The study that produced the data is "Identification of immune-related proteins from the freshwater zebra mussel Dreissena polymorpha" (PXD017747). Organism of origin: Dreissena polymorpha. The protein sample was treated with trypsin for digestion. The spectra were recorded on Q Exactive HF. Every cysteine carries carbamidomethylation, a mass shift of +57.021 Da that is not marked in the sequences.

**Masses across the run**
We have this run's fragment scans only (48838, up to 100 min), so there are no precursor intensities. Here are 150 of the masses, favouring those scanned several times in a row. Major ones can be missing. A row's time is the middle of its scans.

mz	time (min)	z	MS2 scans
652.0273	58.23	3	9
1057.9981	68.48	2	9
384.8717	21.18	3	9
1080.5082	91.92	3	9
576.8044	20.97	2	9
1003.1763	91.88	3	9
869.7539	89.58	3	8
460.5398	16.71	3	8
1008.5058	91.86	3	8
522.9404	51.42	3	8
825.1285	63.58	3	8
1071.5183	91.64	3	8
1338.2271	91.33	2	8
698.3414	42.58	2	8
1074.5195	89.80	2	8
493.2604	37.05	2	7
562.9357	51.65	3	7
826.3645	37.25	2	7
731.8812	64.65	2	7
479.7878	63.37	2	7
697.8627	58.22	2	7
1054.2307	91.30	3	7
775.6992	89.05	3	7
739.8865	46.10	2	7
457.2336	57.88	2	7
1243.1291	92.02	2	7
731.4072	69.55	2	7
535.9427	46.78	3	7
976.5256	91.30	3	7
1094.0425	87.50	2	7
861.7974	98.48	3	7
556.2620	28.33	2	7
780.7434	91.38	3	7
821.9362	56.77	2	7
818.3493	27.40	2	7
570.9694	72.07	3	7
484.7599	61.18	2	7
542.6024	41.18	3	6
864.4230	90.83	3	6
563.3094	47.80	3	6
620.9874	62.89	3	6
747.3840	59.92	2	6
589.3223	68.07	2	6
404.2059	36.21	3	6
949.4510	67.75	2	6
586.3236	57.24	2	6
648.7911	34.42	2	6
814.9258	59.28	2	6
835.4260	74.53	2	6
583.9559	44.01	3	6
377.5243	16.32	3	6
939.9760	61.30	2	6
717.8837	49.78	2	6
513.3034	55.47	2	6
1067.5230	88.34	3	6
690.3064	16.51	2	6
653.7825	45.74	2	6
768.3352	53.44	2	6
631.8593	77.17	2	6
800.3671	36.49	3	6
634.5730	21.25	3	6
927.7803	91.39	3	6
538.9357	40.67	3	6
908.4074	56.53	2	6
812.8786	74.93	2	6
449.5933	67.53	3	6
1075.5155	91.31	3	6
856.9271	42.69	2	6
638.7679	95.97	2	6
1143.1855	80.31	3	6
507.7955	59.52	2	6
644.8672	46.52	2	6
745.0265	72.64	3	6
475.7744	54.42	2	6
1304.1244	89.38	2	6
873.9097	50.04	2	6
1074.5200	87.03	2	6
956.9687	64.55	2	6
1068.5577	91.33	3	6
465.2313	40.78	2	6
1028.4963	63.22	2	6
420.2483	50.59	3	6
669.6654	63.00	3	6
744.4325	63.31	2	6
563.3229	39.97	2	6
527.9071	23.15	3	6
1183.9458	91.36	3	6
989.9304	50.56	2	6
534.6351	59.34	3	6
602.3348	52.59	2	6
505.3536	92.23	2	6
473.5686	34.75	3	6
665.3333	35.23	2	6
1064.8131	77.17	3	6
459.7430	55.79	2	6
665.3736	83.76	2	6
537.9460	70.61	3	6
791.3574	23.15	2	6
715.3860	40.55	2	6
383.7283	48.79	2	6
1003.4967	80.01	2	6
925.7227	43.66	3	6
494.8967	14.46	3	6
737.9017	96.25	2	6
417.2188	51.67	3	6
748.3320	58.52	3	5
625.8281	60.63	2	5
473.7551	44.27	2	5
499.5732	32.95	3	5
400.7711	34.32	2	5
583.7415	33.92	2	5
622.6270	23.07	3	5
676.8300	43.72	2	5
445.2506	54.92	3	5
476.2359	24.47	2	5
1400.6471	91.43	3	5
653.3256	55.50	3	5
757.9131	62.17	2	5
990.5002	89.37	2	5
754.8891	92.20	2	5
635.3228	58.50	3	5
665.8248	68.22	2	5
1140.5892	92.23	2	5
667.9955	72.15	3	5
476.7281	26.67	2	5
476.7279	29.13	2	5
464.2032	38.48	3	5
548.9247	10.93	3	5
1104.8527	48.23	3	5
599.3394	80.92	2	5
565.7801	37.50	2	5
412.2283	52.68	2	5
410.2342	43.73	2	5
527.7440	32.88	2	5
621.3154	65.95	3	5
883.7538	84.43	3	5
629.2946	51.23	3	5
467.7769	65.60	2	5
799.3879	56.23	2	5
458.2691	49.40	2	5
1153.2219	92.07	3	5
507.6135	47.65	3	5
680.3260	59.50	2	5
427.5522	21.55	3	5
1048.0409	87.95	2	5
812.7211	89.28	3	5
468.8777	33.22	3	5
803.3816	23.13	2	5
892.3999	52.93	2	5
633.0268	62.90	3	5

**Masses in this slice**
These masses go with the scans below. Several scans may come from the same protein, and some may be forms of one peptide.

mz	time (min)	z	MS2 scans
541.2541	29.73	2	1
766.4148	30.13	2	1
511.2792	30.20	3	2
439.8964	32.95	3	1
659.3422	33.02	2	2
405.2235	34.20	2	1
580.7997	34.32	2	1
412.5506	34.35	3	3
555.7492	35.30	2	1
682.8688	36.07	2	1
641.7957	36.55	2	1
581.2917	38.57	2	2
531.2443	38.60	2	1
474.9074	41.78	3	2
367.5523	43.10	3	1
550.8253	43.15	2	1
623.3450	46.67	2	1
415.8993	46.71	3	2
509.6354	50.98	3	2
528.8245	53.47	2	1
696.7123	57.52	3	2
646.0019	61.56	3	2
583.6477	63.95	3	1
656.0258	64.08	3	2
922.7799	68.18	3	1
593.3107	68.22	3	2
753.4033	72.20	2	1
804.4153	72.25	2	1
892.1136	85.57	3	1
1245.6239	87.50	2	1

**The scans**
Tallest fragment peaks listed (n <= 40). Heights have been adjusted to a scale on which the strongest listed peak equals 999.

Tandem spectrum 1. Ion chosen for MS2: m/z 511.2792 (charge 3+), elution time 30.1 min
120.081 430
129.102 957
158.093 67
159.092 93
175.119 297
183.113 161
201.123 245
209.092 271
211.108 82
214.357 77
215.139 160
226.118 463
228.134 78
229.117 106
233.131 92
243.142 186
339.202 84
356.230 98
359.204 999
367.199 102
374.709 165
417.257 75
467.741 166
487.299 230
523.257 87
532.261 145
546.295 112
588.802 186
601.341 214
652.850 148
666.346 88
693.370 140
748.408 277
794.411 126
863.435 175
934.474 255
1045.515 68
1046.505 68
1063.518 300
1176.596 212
Peak annotations:
175.12: y1 +R
359.20: y3 +PS
487.30: y4 +K
601.34: y5 +N
748.41: y6 +F
374.71: y6 2+
863.44: y7 +D
934.47: y8 +A
467.74: y8 2+
1063.52: y9 +E
532.26: y9 2+
1176.60: y10 +L
588.80: y10 2+
652.85: y11 2+ +K
228.13: b2 +IN
356.23: b3 +K
158.09: y1-NH3
523.26: y9-H2O 2+
211.11: b2-NH3
339.20: b3-NH3
120.08: imm. F
Sequence: INKLEADFNKPSR 99%
From: C-type lectin domain-containing protein (DPMN_100969, A0A9D4R7X0)

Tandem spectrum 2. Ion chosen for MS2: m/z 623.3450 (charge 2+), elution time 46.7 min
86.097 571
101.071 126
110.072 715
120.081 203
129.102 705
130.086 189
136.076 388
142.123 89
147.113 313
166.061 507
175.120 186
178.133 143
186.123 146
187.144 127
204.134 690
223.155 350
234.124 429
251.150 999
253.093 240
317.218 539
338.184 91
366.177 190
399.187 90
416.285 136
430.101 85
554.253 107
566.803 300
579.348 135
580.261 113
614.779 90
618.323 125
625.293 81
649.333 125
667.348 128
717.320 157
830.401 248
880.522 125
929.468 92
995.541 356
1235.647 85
Peak annotations:
147.11: y1 +K
204.13: y2 +G
317.22: y3 +L
416.29: y4 +V
579.35: y5 +Y
880.52: y8 +TSI
995.54: y9 +D
566.80: y10 2+ +H
251.15: b2 +LH
366.18: b3 +D
554.25: b5 +TS
830.40: b7 +IY
929.47: b8 +V
129.10: y1-H2O
130.09: y1-NH3
186.12: y2-H2O
649.33: b6-H2O
223.16: a2
338.18: a3
253.09: HD internal
86.10: imm. L/I
110.07: imm. H
136.08: imm. Y
Sequence: LHDTSIYVLGK 99%
From: C-type lectin domain-containing protein (DPMN_100969, A0A9D4R7X0)

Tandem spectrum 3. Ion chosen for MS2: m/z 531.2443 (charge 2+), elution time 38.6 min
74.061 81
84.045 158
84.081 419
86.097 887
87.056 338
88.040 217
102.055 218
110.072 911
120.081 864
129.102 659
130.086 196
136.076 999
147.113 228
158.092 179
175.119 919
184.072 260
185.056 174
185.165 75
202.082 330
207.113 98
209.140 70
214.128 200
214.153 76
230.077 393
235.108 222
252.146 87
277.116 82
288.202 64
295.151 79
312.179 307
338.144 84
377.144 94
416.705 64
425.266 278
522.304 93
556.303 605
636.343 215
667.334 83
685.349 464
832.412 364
Peak annotations:
175.12: y1 +R
312.18: y2 +H
425.27: y3 +I
556.30: y4 +M
685.35: y5 +E
832.41: y6 +F
416.71: y6 2+
230.08: b2 +ND
377.14: b3 +F
158.09: y1-NH3
295.15: y2-NH3
667.33: y5-H2O
87.06: a1
202.08: a2
277.12: FE internal
84.05: imm. E-H2O
86.10: imm. L/I
88.04: imm. D
102.06: imm. E
110.07: imm. H
120.08: imm. F
Sequence: NDFEMIHR 99%
From: C-type lectin domain-containing protein (DPMN_100969, A0A9D4R7X0)

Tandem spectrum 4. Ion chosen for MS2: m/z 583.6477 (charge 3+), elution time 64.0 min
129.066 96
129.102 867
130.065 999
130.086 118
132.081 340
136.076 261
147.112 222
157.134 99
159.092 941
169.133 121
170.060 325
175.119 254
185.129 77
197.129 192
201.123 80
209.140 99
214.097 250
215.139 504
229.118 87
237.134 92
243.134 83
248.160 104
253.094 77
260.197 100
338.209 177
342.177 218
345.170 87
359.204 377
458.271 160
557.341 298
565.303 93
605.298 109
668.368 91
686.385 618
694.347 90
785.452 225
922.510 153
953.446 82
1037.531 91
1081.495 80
Peak annotations:
147.11: y1 +K
248.16: y2 +T
565.30: y5 +SVM
694.35: y6 +E
953.45: y8 +QM
1081.50: y9 +Q
605.30: y10 2+ +K
243.13: b2 +EI
129.10: y1-H2O
130.09: y1-NH3
338.21: b3-H2O
215.14: a2
Sequence: EILAIKQQMESVMTK 99%
From: C-type lectin domain-containing protein (DPMN_100969, A0A9D4R7X0)

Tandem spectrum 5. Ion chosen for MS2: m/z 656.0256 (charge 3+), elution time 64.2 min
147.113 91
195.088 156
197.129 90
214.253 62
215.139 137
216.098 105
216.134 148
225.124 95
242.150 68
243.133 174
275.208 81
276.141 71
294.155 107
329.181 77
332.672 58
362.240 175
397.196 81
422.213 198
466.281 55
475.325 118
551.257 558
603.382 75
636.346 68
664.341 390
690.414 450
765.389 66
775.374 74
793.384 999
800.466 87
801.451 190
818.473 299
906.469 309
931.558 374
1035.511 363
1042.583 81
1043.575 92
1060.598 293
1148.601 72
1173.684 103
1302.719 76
Peak annotations:
147.11: y1 +K
275.21: y2 +K
362.24: y3 +S
475.33: y4 +L
603.38: y5 +Q
690.41: y6 +S
818.47: y7 +Q
931.56: y8 +L
466.28: y8 2+
1060.60: y9 +E
1173.68: y10 +I
1302.72: y11 +E
195.09: b2 +HG
294.16: b3 +V
422.21: b4 +Q
551.26: b5 +E
664.34: b6 +L
332.67: b6 2+
793.38: b7 +E
397.20: b7 2+
906.47: b8 +I
1035.51: b9 +E
1148.60: b10 +L
800.47: y7-H2O
801.45: y7-NH3
1042.58: y9-H2O
1043.58: y9-NH3
775.37: b7-H2O
636.35: a6
765.39: a7
215.14: EL-CO internal
216.10: QS internal
216.13: SK internal
225.12: EL-H2O internal
242.15: LQ internal
243.13: EL internal
329.18: LQS internal
Sequence: HGVQELEIELQSQLSKK 99%
From: Keratin, type I cytoskeletal 9 (KRT9, P35527, Homo sapiens) (or a close relative), a common contaminant

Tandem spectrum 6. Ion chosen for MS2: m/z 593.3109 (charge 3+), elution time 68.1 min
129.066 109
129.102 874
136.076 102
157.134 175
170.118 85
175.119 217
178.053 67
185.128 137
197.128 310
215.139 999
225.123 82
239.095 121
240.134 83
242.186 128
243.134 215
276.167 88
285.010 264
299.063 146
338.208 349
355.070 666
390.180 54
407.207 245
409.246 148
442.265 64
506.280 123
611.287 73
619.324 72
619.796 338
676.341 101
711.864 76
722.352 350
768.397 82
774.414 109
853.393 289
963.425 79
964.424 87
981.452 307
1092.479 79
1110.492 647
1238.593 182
Peak annotations:
175.12: y1 +R
276.17: y2 +T
407.21: y3 +M
506.28: y4 +V
722.35: y6 +ES
853.39: y7 +M
981.45: y8 +Q
1110.49: y9 +E
1238.59: y10 +K
619.80: y10 2+
676.34: y11 2+ +I
711.86: y12 2+ +A
768.40: y13 2+ +L
243.13: b2 +EI
390.18: y3-NH3
964.42: y8-NH3
1092.48: y9-H2O
611.29: y10-NH3 2+
225.12: b2-H2O
338.21: b3-H2O
409.25: b4-H2O
215.14: a2
157.13: LA-CO internal
185.13: LA internal
242.19: IK internal
442.27: AIKE internal
Sequence: EILAIKEQMESVMTR 99%
From: C-type lectin domain-containing protein (DPMN_100969, A0A9D4R7X0)

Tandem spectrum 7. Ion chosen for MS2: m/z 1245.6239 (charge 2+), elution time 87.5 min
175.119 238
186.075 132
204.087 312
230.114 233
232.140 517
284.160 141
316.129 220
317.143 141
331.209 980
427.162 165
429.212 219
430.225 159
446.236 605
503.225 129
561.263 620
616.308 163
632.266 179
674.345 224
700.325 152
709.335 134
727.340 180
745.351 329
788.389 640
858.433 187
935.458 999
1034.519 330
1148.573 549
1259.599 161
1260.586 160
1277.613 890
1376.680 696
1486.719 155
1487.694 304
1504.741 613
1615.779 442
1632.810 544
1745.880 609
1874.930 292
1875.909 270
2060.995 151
Peak annotations:
175.12: y1 +R
232.14: y2 +G
331.21: y3 +V
446.24: y4 +D
561.26: y5 +D
674.35: y6 +I
788.39: y7 +N
935.46: y8 +F
1034.52: y9 +V
1148.57: y10 +N
1277.61: y11 +E
1376.68: y12 +V
1504.74: y13 +Q
1632.81: y14 +Q
1745.88: y15 +L
1874.93: y16 +E
2061.00: y17 +W
430.23: b4
616.31: b5 +W
745.35: b6 +E
858.43: b7 +L
429.21: y4-NH3
1259.60: y11-H2O
1260.59: y11-NH3
1486.72: y13-H2O
1615.78: y14-NH3
284.16: b3-H2O
727.34: b6-H2O
230.11: TQ internal
316.13: WE internal
317.14: STQ internal
503.23: STQW internal
Sequence: ISTQWELQQVENVFNIDDVGR 75%; or none of these 25%

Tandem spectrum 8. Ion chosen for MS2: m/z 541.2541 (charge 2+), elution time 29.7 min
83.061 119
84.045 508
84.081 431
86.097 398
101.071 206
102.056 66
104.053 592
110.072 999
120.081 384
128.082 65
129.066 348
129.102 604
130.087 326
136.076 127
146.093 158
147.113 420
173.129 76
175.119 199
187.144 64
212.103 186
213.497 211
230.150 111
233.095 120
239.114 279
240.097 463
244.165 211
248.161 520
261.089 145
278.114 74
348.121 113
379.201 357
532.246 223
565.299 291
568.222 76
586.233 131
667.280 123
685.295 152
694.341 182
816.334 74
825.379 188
Relative to scan 4, this peptide measures about 667.43 Da lighter. Recurring here: that scan's y1, y2, y5 and y6.
Peak annotations:
147.11: y1 +K
248.16: y2 +T
379.20: y3 +M
565.30: y5 +SV
694.34: y6 +E
825.38: y7 +M
129.10: y1-H2O
130.09: y1-NH3
230.15: y2-H2O
239.11: b2-H2O
240.10: b2-NH3
586.23: b5-H2O
685.30: b6-H2O
816.33: b7-H2O
101.07: a1
532.25: p-H2O 2+
233.10: MT internal
261.09: ME internal
348.12: MES internal
84.05: imm. E-H2O
84.08: imm. K-NH3
102.06: imm. E
104.05: imm. M
Sequence: QQMESVMTK 99%
From: C-type lectin domain-containing protein (DPMN_100969, A0A9D4R7X0)

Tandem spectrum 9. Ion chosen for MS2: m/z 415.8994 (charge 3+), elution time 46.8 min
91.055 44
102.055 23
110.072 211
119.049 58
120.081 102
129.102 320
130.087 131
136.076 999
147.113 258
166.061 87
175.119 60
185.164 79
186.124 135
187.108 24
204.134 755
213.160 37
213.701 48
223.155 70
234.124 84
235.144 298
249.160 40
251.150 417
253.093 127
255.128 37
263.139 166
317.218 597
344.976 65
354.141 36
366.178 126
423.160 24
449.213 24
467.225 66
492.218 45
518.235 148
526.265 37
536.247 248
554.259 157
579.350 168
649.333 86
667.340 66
Same neutral mass as scan 2, in a different charge state and at about the same time. The peaks in common include scan 2's b2, b3, b5, y1, y2, y3 and y5.
Peak annotations:
147.11: y1 +K
204.13: y2 +G
317.22: y3 +L
579.35: y5 +YV
251.15: b2 +LH
366.18: b3 +D
467.23: b4 +T
554.26: b5 +S
667.34: b6 +I
129.10: y1-H2O
130.09: y1-NH3
186.12: y2-H2O
187.11: y2-NH3
449.21: b4-H2O
536.25: b5-H2O
649.33: b6-H2O
223.16: a2
526.27: a5
185.16: VL-CO internal
213.16: VL internal
235.14: YV-CO internal
253.09: HD internal
263.14: YV internal
354.14: HDT internal
110.07: imm. H
136.08: imm. Y
Sequence: LHDTSIYVLGK 99%
From: C-type lectin domain-containing protein (DPMN_100969, A0A9D4R7X0)

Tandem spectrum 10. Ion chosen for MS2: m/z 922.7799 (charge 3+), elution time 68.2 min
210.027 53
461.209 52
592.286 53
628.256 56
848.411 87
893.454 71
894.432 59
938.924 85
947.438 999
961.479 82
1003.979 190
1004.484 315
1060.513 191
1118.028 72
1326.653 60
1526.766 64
Peak annotations:
893.45: y7
947.44: y18 2+
1003.98: y19 2+ +L
1060.51: y20 2+ +L
1118.03: y21 2+ +D
938.92: y18-NH3 2+
628.26: b6-NH3
1004.48: y19 2+ M+1
Sequence: LSTNNDLLPSGGAGCIVSDASRPCFR as its M+2 isotope 60%; or none of these 40%
From: Peroxidase (DPMN_105256, A0A9D4K317), if the peptide is right

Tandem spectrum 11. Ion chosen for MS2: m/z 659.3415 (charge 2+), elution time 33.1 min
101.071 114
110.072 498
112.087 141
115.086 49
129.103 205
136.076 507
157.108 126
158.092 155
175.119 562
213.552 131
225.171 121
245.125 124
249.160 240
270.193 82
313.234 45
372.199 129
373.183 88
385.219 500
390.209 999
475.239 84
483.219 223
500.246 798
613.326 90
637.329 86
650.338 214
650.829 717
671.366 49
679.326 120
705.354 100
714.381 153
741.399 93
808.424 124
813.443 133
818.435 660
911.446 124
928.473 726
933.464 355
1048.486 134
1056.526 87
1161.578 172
Peak annotations:
175.12: y1 +R
390.21: y3 +QS
705.35: y6 +TVD
818.44: y7 +I
933.46: y8 +D
1048.49: y9 +N(+0.98)
1161.58: y10 +I
270.19: b2 +RI
385.22: b3 +N(+0.98)
500.25: b4 +D
613.33: b5 +I
714.38: b6 +T
813.44: b7 +V
928.47: b8 +D
1056.53: b9 +Q
157.11: y1-H2O
158.09: y1-NH3
245.13: y2-NH3
372.20: y3-H2O
373.18: y3-NH3
483.22: b4-NH3
911.45: b8-NH3
650.34: p-H2O 2+
650.83: p-NH3 2+
101.07: imm. Q
112.09: imm. R-NH3
Sequence: RIN(+0.98)DITVDQSR 99%
From: C-type lectin domain-containing protein (DPMN_100969, A0A9D4R7X0)

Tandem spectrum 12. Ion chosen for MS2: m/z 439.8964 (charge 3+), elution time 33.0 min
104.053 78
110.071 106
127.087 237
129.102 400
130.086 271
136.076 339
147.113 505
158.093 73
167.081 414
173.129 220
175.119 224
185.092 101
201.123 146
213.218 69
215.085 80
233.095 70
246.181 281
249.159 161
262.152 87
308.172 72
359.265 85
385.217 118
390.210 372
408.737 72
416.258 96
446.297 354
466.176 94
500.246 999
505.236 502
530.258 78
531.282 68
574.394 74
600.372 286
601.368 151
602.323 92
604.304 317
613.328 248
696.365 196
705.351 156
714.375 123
The same neutral mass as scan 11, at another charge and at about the same time. The peaks in common include scan 11's b3, b4, b5, b6, y1, y3 and y6.
Peak annotations:
175.12: y1 +R
262.15: y2 +S
390.21: y3 +Q
505.24: y4 +D
604.30: y5 +V
705.35: y6 +T
385.22: b3 +RIN(+0.98)
500.25: b4 +D
613.33: b5 +I
714.38: b6 +T
158.09: y1-NH3
127.09: b2-NH3 2+
696.37: b6-H2O
173.13: TV-CO internal
201.12: TV internal
Sequence: RIN(+0.98)DITVDQSR 98%
From: C-type lectin domain-containing protein (DPMN_100969, A0A9D4R7X0)

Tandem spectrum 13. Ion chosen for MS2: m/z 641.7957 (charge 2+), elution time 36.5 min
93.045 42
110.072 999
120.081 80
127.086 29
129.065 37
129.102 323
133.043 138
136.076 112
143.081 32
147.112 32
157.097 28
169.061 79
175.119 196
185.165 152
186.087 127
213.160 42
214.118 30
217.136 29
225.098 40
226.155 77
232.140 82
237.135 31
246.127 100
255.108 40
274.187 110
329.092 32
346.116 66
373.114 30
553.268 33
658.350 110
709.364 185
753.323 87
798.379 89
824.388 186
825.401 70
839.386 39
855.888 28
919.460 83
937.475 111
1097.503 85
Peak annotations:
175.12: y1 +R
553.27: y4 +NTY
709.36: y6 +GV
824.39: y7 +D
937.48: y8 +I
1097.50: y9 +C
186.09: b2 +GQ
346.12: b3 +C
919.46: y8-H2O
169.06: b2-NH3
329.09: b3-NH3
133.04: imm. C(cam)
136.08: imm. Y
Sequence: GQCIDGVNTYR 99%
From: Notch (DPMN_145348, A0A9D4J188)

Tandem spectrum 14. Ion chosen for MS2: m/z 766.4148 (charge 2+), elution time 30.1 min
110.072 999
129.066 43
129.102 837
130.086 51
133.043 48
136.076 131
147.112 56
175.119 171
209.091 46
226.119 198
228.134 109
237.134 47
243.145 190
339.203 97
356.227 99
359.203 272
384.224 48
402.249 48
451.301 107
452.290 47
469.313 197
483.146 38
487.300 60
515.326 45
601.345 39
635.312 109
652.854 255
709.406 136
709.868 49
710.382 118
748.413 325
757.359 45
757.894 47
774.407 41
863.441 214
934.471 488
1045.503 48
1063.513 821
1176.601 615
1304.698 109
The same neutral mass as scan 1, in a different charge state and at about the same time. Recurring here: scan 1's y4, y5, y6, y7, y8, y9, y10 and y11 2+.
Peak annotations:
175.12: y1 +R
359.20: y3 +PS
487.30: y4 +K
601.35: y5 +N
748.41: y6 +F
863.44: y7 +D
934.47: y8 +A
1063.51: y9 +E
1176.60: y10 +L
1304.70: y11 +K
652.85: y11 2+
709.87: y12 2+ +N
228.13: b2 +IN
356.23: b3 +K
469.31: b4 +L
1045.50: y9-H2O
339.20: b3-NH3
451.30: b4-H2O
452.29: b4-NH3
757.89: p-NH3 2+
243.15: NK internal
Sequence: INKLEADFNKPSR 99%
From: C-type lectin domain-containing protein (DPMN_100969, A0A9D4R7X0)

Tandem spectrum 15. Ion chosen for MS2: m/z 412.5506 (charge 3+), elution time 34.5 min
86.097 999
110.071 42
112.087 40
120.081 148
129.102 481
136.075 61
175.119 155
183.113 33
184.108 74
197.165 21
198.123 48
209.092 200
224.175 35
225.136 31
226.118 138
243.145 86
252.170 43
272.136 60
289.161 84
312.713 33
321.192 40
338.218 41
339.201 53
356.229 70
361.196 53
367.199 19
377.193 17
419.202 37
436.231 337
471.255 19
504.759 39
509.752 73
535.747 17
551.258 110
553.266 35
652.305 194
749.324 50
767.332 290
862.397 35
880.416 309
Peak annotations:
175.12: y1 +R
289.16: y2 +N
436.23: y3 +F
551.26: y4 +D
652.31: y5 +T
767.33: y6 +D
880.42: y7 +L
504.76: y8 2+ +K
356.23: b3 +INK
272.14: y2-NH3
419.20: y3-NH3
749.32: y6-H2O
862.40: y7-H2O
553.27: y9-NH3 2+
338.22: b3-H2O
339.20: b3-NH3
243.15: NK internal
471.26: NKLD internal
86.10: imm. L/I
112.09: imm. R-NH3
120.08: imm. F
Sequence: INKLDTDFNR 99%
From: C-type lectin domain-containing protein (DPMN_100969, A0A9D4R7X0)

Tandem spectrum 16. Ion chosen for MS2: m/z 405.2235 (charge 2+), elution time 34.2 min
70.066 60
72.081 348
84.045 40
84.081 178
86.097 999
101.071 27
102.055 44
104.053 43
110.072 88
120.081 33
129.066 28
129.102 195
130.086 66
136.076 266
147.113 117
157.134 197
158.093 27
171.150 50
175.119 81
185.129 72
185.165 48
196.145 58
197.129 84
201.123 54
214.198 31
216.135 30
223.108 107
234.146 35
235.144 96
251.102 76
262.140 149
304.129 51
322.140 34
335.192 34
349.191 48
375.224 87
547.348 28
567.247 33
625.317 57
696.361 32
Peak annotations:
147.11: y1 +K
262.14: y2 +D
375.22: y3 +L
625.32: y5 +SY
696.36: y6 +A
185.13: b2 +LA
129.10: y1-H2O
130.09: y1-NH3
157.13: a2
223.11: SY-CO internal
251.10: SY internal
304.13: ASY-H2O internal
322.14: ASY internal
84.08: imm. K-NH3
86.10: imm. L/I
136.08: imm. Y
Sequence: LASYLDK 85%; or none of these 15%
From: Keratin, type I cytoskeletal 9 (KRT9, P35527, Homo sapiens) (or a close relative), a common contaminant

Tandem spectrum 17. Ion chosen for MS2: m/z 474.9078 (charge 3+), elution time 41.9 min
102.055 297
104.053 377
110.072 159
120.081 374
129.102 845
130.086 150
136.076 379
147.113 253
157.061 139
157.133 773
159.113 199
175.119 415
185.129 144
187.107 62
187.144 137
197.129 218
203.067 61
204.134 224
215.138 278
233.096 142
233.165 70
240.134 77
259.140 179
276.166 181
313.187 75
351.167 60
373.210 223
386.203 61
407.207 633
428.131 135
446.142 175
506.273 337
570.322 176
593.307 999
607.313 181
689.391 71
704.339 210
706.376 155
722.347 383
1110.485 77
Against scan 6, this peptide measures about 355.21 Da lighter. Shared peaks include scan 6's y1, y2, y3, y4, y6 and y9.
Peak annotations:
175.12: y1 +R
276.17: y2 +T
407.21: y3 +M
506.27: y4 +V
593.31: y5 +S
722.35: y6 +E
1110.49: y9 +EQM
185.13: b2 +AI
570.32: b5 +KEQ
259.14: y2-NH3
704.34: y6-H2O
157.13: a2
159.11: SV-CO internal
187.11: SV internal
233.10: MT internal
386.20: KEQ internal
102.06: imm. E
104.05: imm. M
Sequence: AIKEQMESVMTR 99%
From: C-type lectin domain-containing protein (DPMN_100969, A0A9D4R7X0)

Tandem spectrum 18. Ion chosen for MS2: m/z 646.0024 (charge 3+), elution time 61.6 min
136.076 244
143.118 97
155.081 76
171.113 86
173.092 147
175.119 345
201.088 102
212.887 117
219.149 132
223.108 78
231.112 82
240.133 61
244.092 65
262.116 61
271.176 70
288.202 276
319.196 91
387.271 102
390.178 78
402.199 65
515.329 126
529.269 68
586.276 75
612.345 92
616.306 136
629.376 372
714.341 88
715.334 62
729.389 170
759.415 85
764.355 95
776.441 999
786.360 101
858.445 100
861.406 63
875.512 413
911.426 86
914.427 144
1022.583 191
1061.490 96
Peak annotations:
175.12: y1 +R
288.20: y2 +I
387.27: y3 +V
515.33: y4 +Q
629.38: y5 +N
776.44: y6 +F
875.51: y7 +V
1022.58: y8 +F
201.09: b2 +AE
786.36: b8
914.43: b9 +Q
1061.49: b10 +F
271.18: y2-NH3
612.35: y5-NH3
759.42: y6-NH3
173.09: a2
155.08: GP internal
244.09: DQ internal
262.12: FN internal
390.18: FNQ internal
Sequence: AEKGPTSDQFVFNQVIR 99%
From: C-type lectin domain-containing protein (DPMN_100969, A0A9D4R7X0)

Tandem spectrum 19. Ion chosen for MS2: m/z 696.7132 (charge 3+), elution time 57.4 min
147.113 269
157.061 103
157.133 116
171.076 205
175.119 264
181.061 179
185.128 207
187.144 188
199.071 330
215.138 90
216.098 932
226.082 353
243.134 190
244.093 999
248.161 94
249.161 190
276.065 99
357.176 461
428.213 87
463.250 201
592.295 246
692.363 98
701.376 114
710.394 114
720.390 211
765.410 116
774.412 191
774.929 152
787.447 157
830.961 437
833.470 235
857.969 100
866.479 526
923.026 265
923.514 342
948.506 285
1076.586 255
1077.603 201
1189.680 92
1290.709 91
Peak annotations:
147.11: y1 +K
248.16: y2 +T
463.25: y4 +TN
592.30: y5 +E
720.39: y6 +K
833.47: y7 +I
948.51: y8 +D
1076.59: y9 +K
1189.68: y10 +L
1290.71: y11 +T
774.41: y13 2+ +EQ
830.96: y14 2+ +L
866.48: y15 2+ +A
923.03: y16 2+ +L
244.09: b2 +NE
357.18: b3 +L
428.21: b4 +A
701.38: y12-NH3 2+
765.41: y13-H2O 2+
857.97: y15-NH3 2+
226.08: b2-H2O
216.10: a2
157.13: LA-CO internal
185.13: LA internal
187.14: TL-CO internal
215.14: TL internal
243.13: EL internal
Sequence: NELALEQTLKDIKETNTK 99%
From: Uncharacterized protein (DPMN_135829, A0A9D4JC29)

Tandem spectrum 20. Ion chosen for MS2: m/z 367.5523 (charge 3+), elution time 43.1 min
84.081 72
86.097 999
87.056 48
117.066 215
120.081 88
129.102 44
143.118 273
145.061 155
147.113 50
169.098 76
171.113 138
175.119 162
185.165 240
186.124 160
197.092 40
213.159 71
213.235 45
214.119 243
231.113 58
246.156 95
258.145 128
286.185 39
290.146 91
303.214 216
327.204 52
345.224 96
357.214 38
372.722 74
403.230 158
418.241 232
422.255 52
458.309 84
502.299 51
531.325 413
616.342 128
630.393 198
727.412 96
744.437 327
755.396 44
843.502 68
Peak annotations:
147.11: y1 +K
303.21: y2 +R
418.24: y3 +D
531.33: y4 +L
630.39: y5 +V
744.44: y6 +N
372.72: y6 2+
843.50: y7 +V
422.26: y7 2+
145.06: b2 +SG
258.15: b3 +L
357.21: b4 +V
129.10: y1-H2O
286.19: y2-NH3
727.41: y6-NH3
117.07: a2
143.12: GL-CO internal
171.11: GL internal
185.17: LV-CO internal
186.12: VN-CO internal
213.16: LV internal
214.12: VN internal
327.20: LVN internal
84.08: imm. K-NH3
86.10: imm. L/I
87.06: imm. N
Sequence: SGLVNVLDRK 99%
From: C-type lectin domain-containing protein (DPMN_100969, A0A9D4R7X0)

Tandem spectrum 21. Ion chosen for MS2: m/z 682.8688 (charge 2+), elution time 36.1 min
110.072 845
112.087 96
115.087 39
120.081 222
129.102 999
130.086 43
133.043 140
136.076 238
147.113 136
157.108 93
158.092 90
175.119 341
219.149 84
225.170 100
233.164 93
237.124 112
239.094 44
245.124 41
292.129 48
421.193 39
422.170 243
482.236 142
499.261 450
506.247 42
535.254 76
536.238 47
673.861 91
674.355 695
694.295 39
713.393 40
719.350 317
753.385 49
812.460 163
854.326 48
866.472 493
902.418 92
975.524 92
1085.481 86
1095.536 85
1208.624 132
Peak annotations:
175.12: y1 +R
753.39: y6
866.47: y7 +I
1095.54: y9 +ND
1208.62: y10 +I
499.26: b4
713.39: b6 +IT
812.46: b7 +V
975.52: b8 +Y
157.11: y1-H2O
158.09: y1-NH3
245.12: y2-NH3
482.24: b4-NH3
673.86: p-H2O 2+
674.36: p-NH3 2+
292.13: YQ internal
112.09: imm. R-NH3
136.08: imm. Y
Sequence: RINDITVYQSR 99%
From: C-type lectin domain-containing protein (DPMN_100969, A0A9D4R7X0)

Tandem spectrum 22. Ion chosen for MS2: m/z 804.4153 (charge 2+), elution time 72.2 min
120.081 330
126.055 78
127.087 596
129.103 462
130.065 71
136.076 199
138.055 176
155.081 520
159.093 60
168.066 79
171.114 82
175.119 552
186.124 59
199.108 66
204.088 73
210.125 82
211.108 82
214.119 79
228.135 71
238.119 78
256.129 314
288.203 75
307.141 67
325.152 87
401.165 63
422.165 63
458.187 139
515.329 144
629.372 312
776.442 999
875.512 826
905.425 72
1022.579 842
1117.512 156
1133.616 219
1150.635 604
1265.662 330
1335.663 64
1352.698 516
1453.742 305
Relative to scan 18, the neutral mass is about 328.17 Da lighter. Shared peaks include scan 18's y1, y2, y4, y5, y6, y7 and y8. Shifted by that mass: that scan's b8 to 458.19 (b5 here).
Peak annotations:
175.12: y1 +R
288.20: y2 +I
515.33: y4 +QV
629.37: y5 +N
776.44: y6 +F
875.51: y7 +V
1022.58: y8 +F
1150.64: y9 +Q
1265.66: y10 +D
1352.70: y11 +S
1453.74: y12 +T
155.08: b2 +GP
256.13: b3 +T
458.19: b5 +SD
1133.62: y9-NH3
1335.66: y11-NH3
238.12: b3-H2O
325.15: b4-H2O
127.09: a2
228.14: a3
171.11: PT-CO internal
199.11: PT internal
401.17: PTSD internal
120.08: imm. F
Sequence: GPTSDQFVFNQVIR 99%
From: C-type lectin domain-containing protein (DPMN_100969, A0A9D4R7X0)

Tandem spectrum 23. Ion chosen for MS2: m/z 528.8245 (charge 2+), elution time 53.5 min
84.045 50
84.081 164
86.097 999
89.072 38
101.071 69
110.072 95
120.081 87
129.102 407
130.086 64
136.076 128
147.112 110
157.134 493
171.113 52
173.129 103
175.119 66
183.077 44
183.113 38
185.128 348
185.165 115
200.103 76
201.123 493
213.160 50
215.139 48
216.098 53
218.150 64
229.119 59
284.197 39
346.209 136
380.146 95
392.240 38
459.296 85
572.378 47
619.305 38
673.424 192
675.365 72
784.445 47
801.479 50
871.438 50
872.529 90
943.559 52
Peak annotations:
147.11: y1 +K
218.15: y2 +A
346.21: y4 +GA
459.30: y5 +L
572.38: y6 +L
673.42: y7 +T
801.48: y8 +Q
872.53: y9 +A
943.56: y10 +A
185.13: b2 +LA
129.10: y1-H2O
130.09: y1-NH3
201.12: y2-NH3
784.45: y8-NH3
392.24: y8-H2O 2+
157.13: a2
171.11: LG internal
200.10: AQ internal
215.14: TL internal
284.20: LLG internal
84.05: imm. Q-NH3
84.08: imm. K-NH3
86.10: imm. L/I
101.07: imm. Q
Sequence: LAAQTLLGAAK 99%
From: Pyrroline-5-carboxylate reductase (DPMN_182961, A0A9D4DHC7)

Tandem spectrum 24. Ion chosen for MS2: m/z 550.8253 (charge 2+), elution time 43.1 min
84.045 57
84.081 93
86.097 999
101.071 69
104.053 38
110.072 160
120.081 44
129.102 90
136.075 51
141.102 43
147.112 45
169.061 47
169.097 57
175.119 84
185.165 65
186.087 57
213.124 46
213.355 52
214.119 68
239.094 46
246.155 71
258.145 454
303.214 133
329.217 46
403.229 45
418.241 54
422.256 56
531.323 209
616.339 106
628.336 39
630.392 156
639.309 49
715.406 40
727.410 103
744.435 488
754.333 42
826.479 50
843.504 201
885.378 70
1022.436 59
The same neutral mass as scan 20, at another charge and at about the same time. Recurring here: that scan's y1, y2, y3, y4, y5, y6, y7 and y7 2+.
Peak annotations:
147.11: y1 +K
303.21: y2 +R
418.24: y3 +D
531.32: y4 +L
630.39: y5 +V
744.44: y6 +N
843.50: y7 +V
422.26: y7 2+
258.15: b3 +SGL
129.10: y1-H2O
727.41: y6-NH3
826.48: y7-NH3
214.12: VN internal
84.08: imm. K-NH3
86.10: imm. L/I
Sequence: SGLVNVLDRK 99%
From: C-type lectin domain-containing protein (DPMN_100969, A0A9D4R7X0)

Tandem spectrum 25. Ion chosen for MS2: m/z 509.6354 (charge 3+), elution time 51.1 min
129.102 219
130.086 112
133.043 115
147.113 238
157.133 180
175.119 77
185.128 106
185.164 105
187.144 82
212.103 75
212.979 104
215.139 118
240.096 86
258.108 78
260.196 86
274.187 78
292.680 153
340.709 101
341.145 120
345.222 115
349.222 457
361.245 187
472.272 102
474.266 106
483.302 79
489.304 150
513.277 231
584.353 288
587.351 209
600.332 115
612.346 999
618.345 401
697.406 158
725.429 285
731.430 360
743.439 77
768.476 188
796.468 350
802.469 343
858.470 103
Peak annotations:
147.11: y1 +K
260.20: y2 +L
361.25: y3 +T
489.30: y4 +Q
618.35: y5 +E
731.43: y6 +L
802.47: y7 +A
483.30: b4
612.35: b5 +E
725.43: b6 +L
796.47: b7 +A
129.10: y1-H2O
130.09: y1-NH3
472.27: y4-NH3
600.33: y5-H2O
185.16: a2
584.35: a5
768.48: a7
157.13: LA-CO internal
185.13: LA internal
187.14: TL-CO internal
215.14: TL internal
240.10: EQ-H2O internal
258.11: EQ internal
513.28: IRNE internal
Sequence: VIRNELALEQTLK 50%; or VLRNELALEQTLK 50%
From: Uncharacterized protein (DPMN_135829, A0A9D4JC29)

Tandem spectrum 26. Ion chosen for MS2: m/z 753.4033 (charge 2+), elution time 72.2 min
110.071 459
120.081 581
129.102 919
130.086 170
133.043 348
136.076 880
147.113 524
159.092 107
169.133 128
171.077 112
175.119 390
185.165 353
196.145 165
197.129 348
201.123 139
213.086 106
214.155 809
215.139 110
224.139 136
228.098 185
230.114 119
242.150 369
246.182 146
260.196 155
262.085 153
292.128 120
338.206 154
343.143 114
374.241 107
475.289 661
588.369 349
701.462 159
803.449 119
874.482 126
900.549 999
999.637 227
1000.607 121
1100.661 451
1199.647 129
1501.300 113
Peak annotations:
147.11: y1 +K
246.18: y2 +V
374.24: y3 +Q
475.29: y4 +T
588.37: y5 +L
701.46: y6 +L
900.55: y8 +AQ
999.64: y9 +V
1100.66: y10 +T
129.10: y1-H2O
130.09: y1-NH3
228.10: b3-H2O
133.04: imm. C(cam)
Sequence: GSTCTVAQLLTQVK 99%
From: Isoleucine--tRNA ligase, cytoplasmic (DPMN_005150, A0A9D4MP44)

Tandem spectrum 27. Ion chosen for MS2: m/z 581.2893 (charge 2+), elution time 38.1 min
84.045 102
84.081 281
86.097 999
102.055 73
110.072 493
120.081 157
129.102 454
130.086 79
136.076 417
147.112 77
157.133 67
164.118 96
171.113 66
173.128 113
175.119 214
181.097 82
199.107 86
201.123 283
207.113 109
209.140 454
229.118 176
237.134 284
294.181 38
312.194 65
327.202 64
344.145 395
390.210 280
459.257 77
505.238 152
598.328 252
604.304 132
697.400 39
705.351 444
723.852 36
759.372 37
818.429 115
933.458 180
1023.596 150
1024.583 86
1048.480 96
Against scan 12, the neutral mass is about 156.10 Da lighter. The peaks in common include that scan's y1, y3, y4, y5 and y6. Moved by the same mass: scan 12's b3 to 229.12 (b2 here), b4 to 344.15 (b3 here).
Peak annotations:
175.12: y1 +R
390.21: y3 +QS
505.24: y4 +D
604.30: y5 +V
705.35: y6 +T
818.43: y7 +I
933.46: y8 +D
1048.48: y9 +N(+0.98)
229.12: b2 +IN(+0.98)
344.15: b3 +D
201.12: a2
84.05: imm. Q-NH3
86.10: imm. L/I
Sequence: IN(+0.98)DITVDQSR 99%
From: C-type lectin domain-containing protein (DPMN_100969, A0A9D4R7X0)

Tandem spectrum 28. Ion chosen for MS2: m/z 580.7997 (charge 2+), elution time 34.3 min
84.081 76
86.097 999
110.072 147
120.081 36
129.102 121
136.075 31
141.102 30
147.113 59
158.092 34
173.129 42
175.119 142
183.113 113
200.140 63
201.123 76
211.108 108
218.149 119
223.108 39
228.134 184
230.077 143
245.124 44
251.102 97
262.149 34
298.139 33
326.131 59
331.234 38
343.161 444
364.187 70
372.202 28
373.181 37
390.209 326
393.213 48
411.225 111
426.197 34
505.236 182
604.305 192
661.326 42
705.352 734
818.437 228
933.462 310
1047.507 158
Against scan 27, the neutral mass is about 0.98 Da lighter. Recurring here: that scan's y1, y3, y4, y5, y6, y7 and y8. Moved by the same mass: that scan's b2 to 228.13, b3 to 343.16, y9 to 1047.51.
Peak annotations:
175.12: y1 +R
262.15: y2 +S
390.21: y3 +Q
505.24: y4 +D
604.31: y5 +V
705.35: y6 +T
818.44: y7 +I
933.46: y8 +D
1047.51: y9 +N
228.13: b2 +IN
343.16: b3 +D
158.09: y1-NH3
245.12: y2-NH3
372.20: y3-H2O
373.18: y3-NH3
211.11: b2-NH3
326.13: b3-NH3
200.14: a2
173.13: TV-CO internal
183.11: TV-H2O internal
201.12: TV internal
230.08: ND internal
86.10: imm. L/I
Sequence: INDITVDQSR 99%
From: C-type lectin domain-containing protein (DPMN_100969, A0A9D4R7X0)

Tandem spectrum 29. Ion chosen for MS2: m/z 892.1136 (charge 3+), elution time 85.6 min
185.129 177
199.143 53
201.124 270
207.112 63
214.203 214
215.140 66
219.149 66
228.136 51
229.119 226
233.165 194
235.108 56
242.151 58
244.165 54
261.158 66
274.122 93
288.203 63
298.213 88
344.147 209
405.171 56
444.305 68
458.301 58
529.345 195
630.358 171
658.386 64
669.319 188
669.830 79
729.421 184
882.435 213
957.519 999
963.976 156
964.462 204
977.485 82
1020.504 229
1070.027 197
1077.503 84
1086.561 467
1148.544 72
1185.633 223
Peak annotations:
288.20: y2 +LR
529.35: y5 +AGL
658.39: y6 +E
729.42: y7 +A
957.52: y9 +PM
1086.56: y10 +E
1185.63: y11 +V
185.13: b2 +LA
298.21: b3 +L
201.12: VE-CO internal
229.12: VE internal
242.15: AGL internal
344.15: VED internal
Sequence: LALADAGDSVEDANFVEPMAEAGLLR 90%
From: leucine--tRNA ligase (DPMN_112863, A0A9D4KH66)

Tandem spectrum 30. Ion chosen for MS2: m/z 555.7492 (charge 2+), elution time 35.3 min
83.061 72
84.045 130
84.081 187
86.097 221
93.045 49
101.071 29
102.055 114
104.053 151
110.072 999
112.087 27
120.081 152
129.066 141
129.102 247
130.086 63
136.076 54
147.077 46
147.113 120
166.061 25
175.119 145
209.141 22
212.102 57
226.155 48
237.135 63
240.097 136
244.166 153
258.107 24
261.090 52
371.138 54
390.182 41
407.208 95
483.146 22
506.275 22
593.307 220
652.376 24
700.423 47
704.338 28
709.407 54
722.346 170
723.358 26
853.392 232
Compared with scan 17, this peptide measures about 312.22 Da lighter. Shared peaks include scan 17's y1, y3, y4, y5 and y6. Shifted by that mass: that scan's b5 to 258.11 (b2 here).
Peak annotations:
175.12: y1 +R
407.21: y3 +MT
506.28: y4 +V
593.31: y5 +S
722.35: y6 +E
853.39: y7 +M
258.11: b2 +EQ
390.18: y3-NH3
704.34: y6-H2O
240.10: b2-H2O
371.14: b3-H2O
102.06: a1
84.05: imm. E-H2O
101.07: imm. Q
104.05: imm. M
112.09: imm. R-NH3
Sequence: EQMESVMTR 99%
From: C-type lectin domain-containing protein (DPMN_100969, A0A9D4R7X0)

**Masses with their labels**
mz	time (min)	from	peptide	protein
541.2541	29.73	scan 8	QQMESVMTK	C-type lectin domain-containing protein (A0A9D4R7X0)
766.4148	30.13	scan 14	INKLEADFNKPSR	C-type lectin domain-containing protein (A0A9D4R7X0)
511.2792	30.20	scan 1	INKLEADFNKPSR	C-type lectin domain-containing protein (A0A9D4R7X0)
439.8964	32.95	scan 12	RIN(+0.98)DITVDQSR	C-type lectin domain-containing protein (A0A9D4R7X0)
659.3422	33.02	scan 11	RIN(+0.98)DITVDQSR	C-type lectin domain-containing protein (A0A9D4R7X0)
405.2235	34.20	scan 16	LASYLDK	KRT9 of Homo sapiens (or a close relative), a contaminant
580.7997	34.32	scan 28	INDITVDQSR	C-type lectin domain-containing protein (A0A9D4R7X0)
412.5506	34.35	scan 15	INKLDTDFNR	C-type lectin domain-containing protein (A0A9D4R7X0)
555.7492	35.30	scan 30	EQMESVMTR	C-type lectin domain-containing protein (A0A9D4R7X0)
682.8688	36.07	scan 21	RINDITVYQSR	C-type lectin domain-containing protein (A0A9D4R7X0)
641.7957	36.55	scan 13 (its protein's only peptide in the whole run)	GQCIDGVNTYR	Notch (A0A9D4J188) (rests on one peptide)
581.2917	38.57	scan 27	IN(+0.98)DITVDQSR	C-type lectin domain-containing protein (A0A9D4R7X0)
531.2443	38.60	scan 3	NDFEMIHR	C-type lectin domain-containing protein (A0A9D4R7X0)
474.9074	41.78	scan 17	AIKEQMESVMTR	C-type lectin domain-containing protein (A0A9D4R7X0)
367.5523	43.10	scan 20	SGLVNVLDRK	C-type lectin domain-containing protein (A0A9D4R7X0)
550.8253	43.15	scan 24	SGLVNVLDRK	C-type lectin domain-containing protein (A0A9D4R7X0)
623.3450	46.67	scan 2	LHDTSIYVLGK	C-type lectin domain-containing protein (A0A9D4R7X0)
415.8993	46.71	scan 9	LHDTSIYVLGK	C-type lectin domain-containing protein (A0A9D4R7X0)
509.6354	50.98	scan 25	VIRNELALEQTLK (I or L uncertain)	Uncharacterized protein (A0A9D4JC29)
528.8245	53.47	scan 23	LAAQTLLGAAK	Pyrroline-5-carboxylate reductase (A0A9D4DHC7)
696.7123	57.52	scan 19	NELALEQTLKDIKETNTK	Uncharacterized protein (A0A9D4JC29)
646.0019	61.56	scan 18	AEKGPTSDQFVFNQVIR	C-type lectin domain-containing protein (A0A9D4R7X0)
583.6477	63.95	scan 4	EILAIKQQMESVMTK	C-type lectin domain-containing protein (A0A9D4R7X0)
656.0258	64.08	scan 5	HGVQELEIELQSQLSKK	KRT9 of Homo sapiens (or a close relative), a contaminant
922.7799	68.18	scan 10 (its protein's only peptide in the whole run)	LSTNNDLLPSGGAGCIVSDASRPCFR as its M+2 isotope (uncertain)	Peroxidase (A0A9D4K317), if the peptide is right (rests on one peptide)
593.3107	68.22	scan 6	EILAIKEQMESVMTR	C-type lectin domain-containing protein (A0A9D4R7X0)
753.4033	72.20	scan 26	GSTCTVAQLLTQVK	Isoleucine--tRNA ligase, cytoplasmic (A0A9D4MP44)
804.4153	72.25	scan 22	GPTSDQFVFNQVIR	C-type lectin domain-containing protein (A0A9D4R7X0)
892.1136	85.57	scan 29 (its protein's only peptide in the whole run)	LALADAGDSVEDANFVEPMAEAGLLR	leucine--tRNA ligase (A0A9D4KH66) (rests on one peptide)
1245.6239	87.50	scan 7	ISTQWELQQVENVFNIDDVGR (uncertain)	-

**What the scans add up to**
- Scans 1, 2, 3, 4, 6, 8, 9, 11, 12, 14, 15, 17, 18, 20, 21, 22, 24, 27, 28 and 30: 15 peptides of C-type lectin domain-containing protein (DPMN_100969, A0A9D4R7X0). These scans cover residues 20-29, 80-96, 108-115, 147-172, 206-216, 293-307, 336-345, 364-376 and 389-399 of its 525 residues.
- Scans 5 and 16: 2 peptides of Keratin, type I cytoskeletal 9 (KRT9, P35527, Homo sapiens), a common contaminant. These scans cover residues 164-170 and 375-391 of its 623 residues.
- Scans 19 and 25: 2 peptides of Uncharacterized protein (DPMN_135829, A0A9D4JC29). These scans cover residues 41-61 of its 145 residues.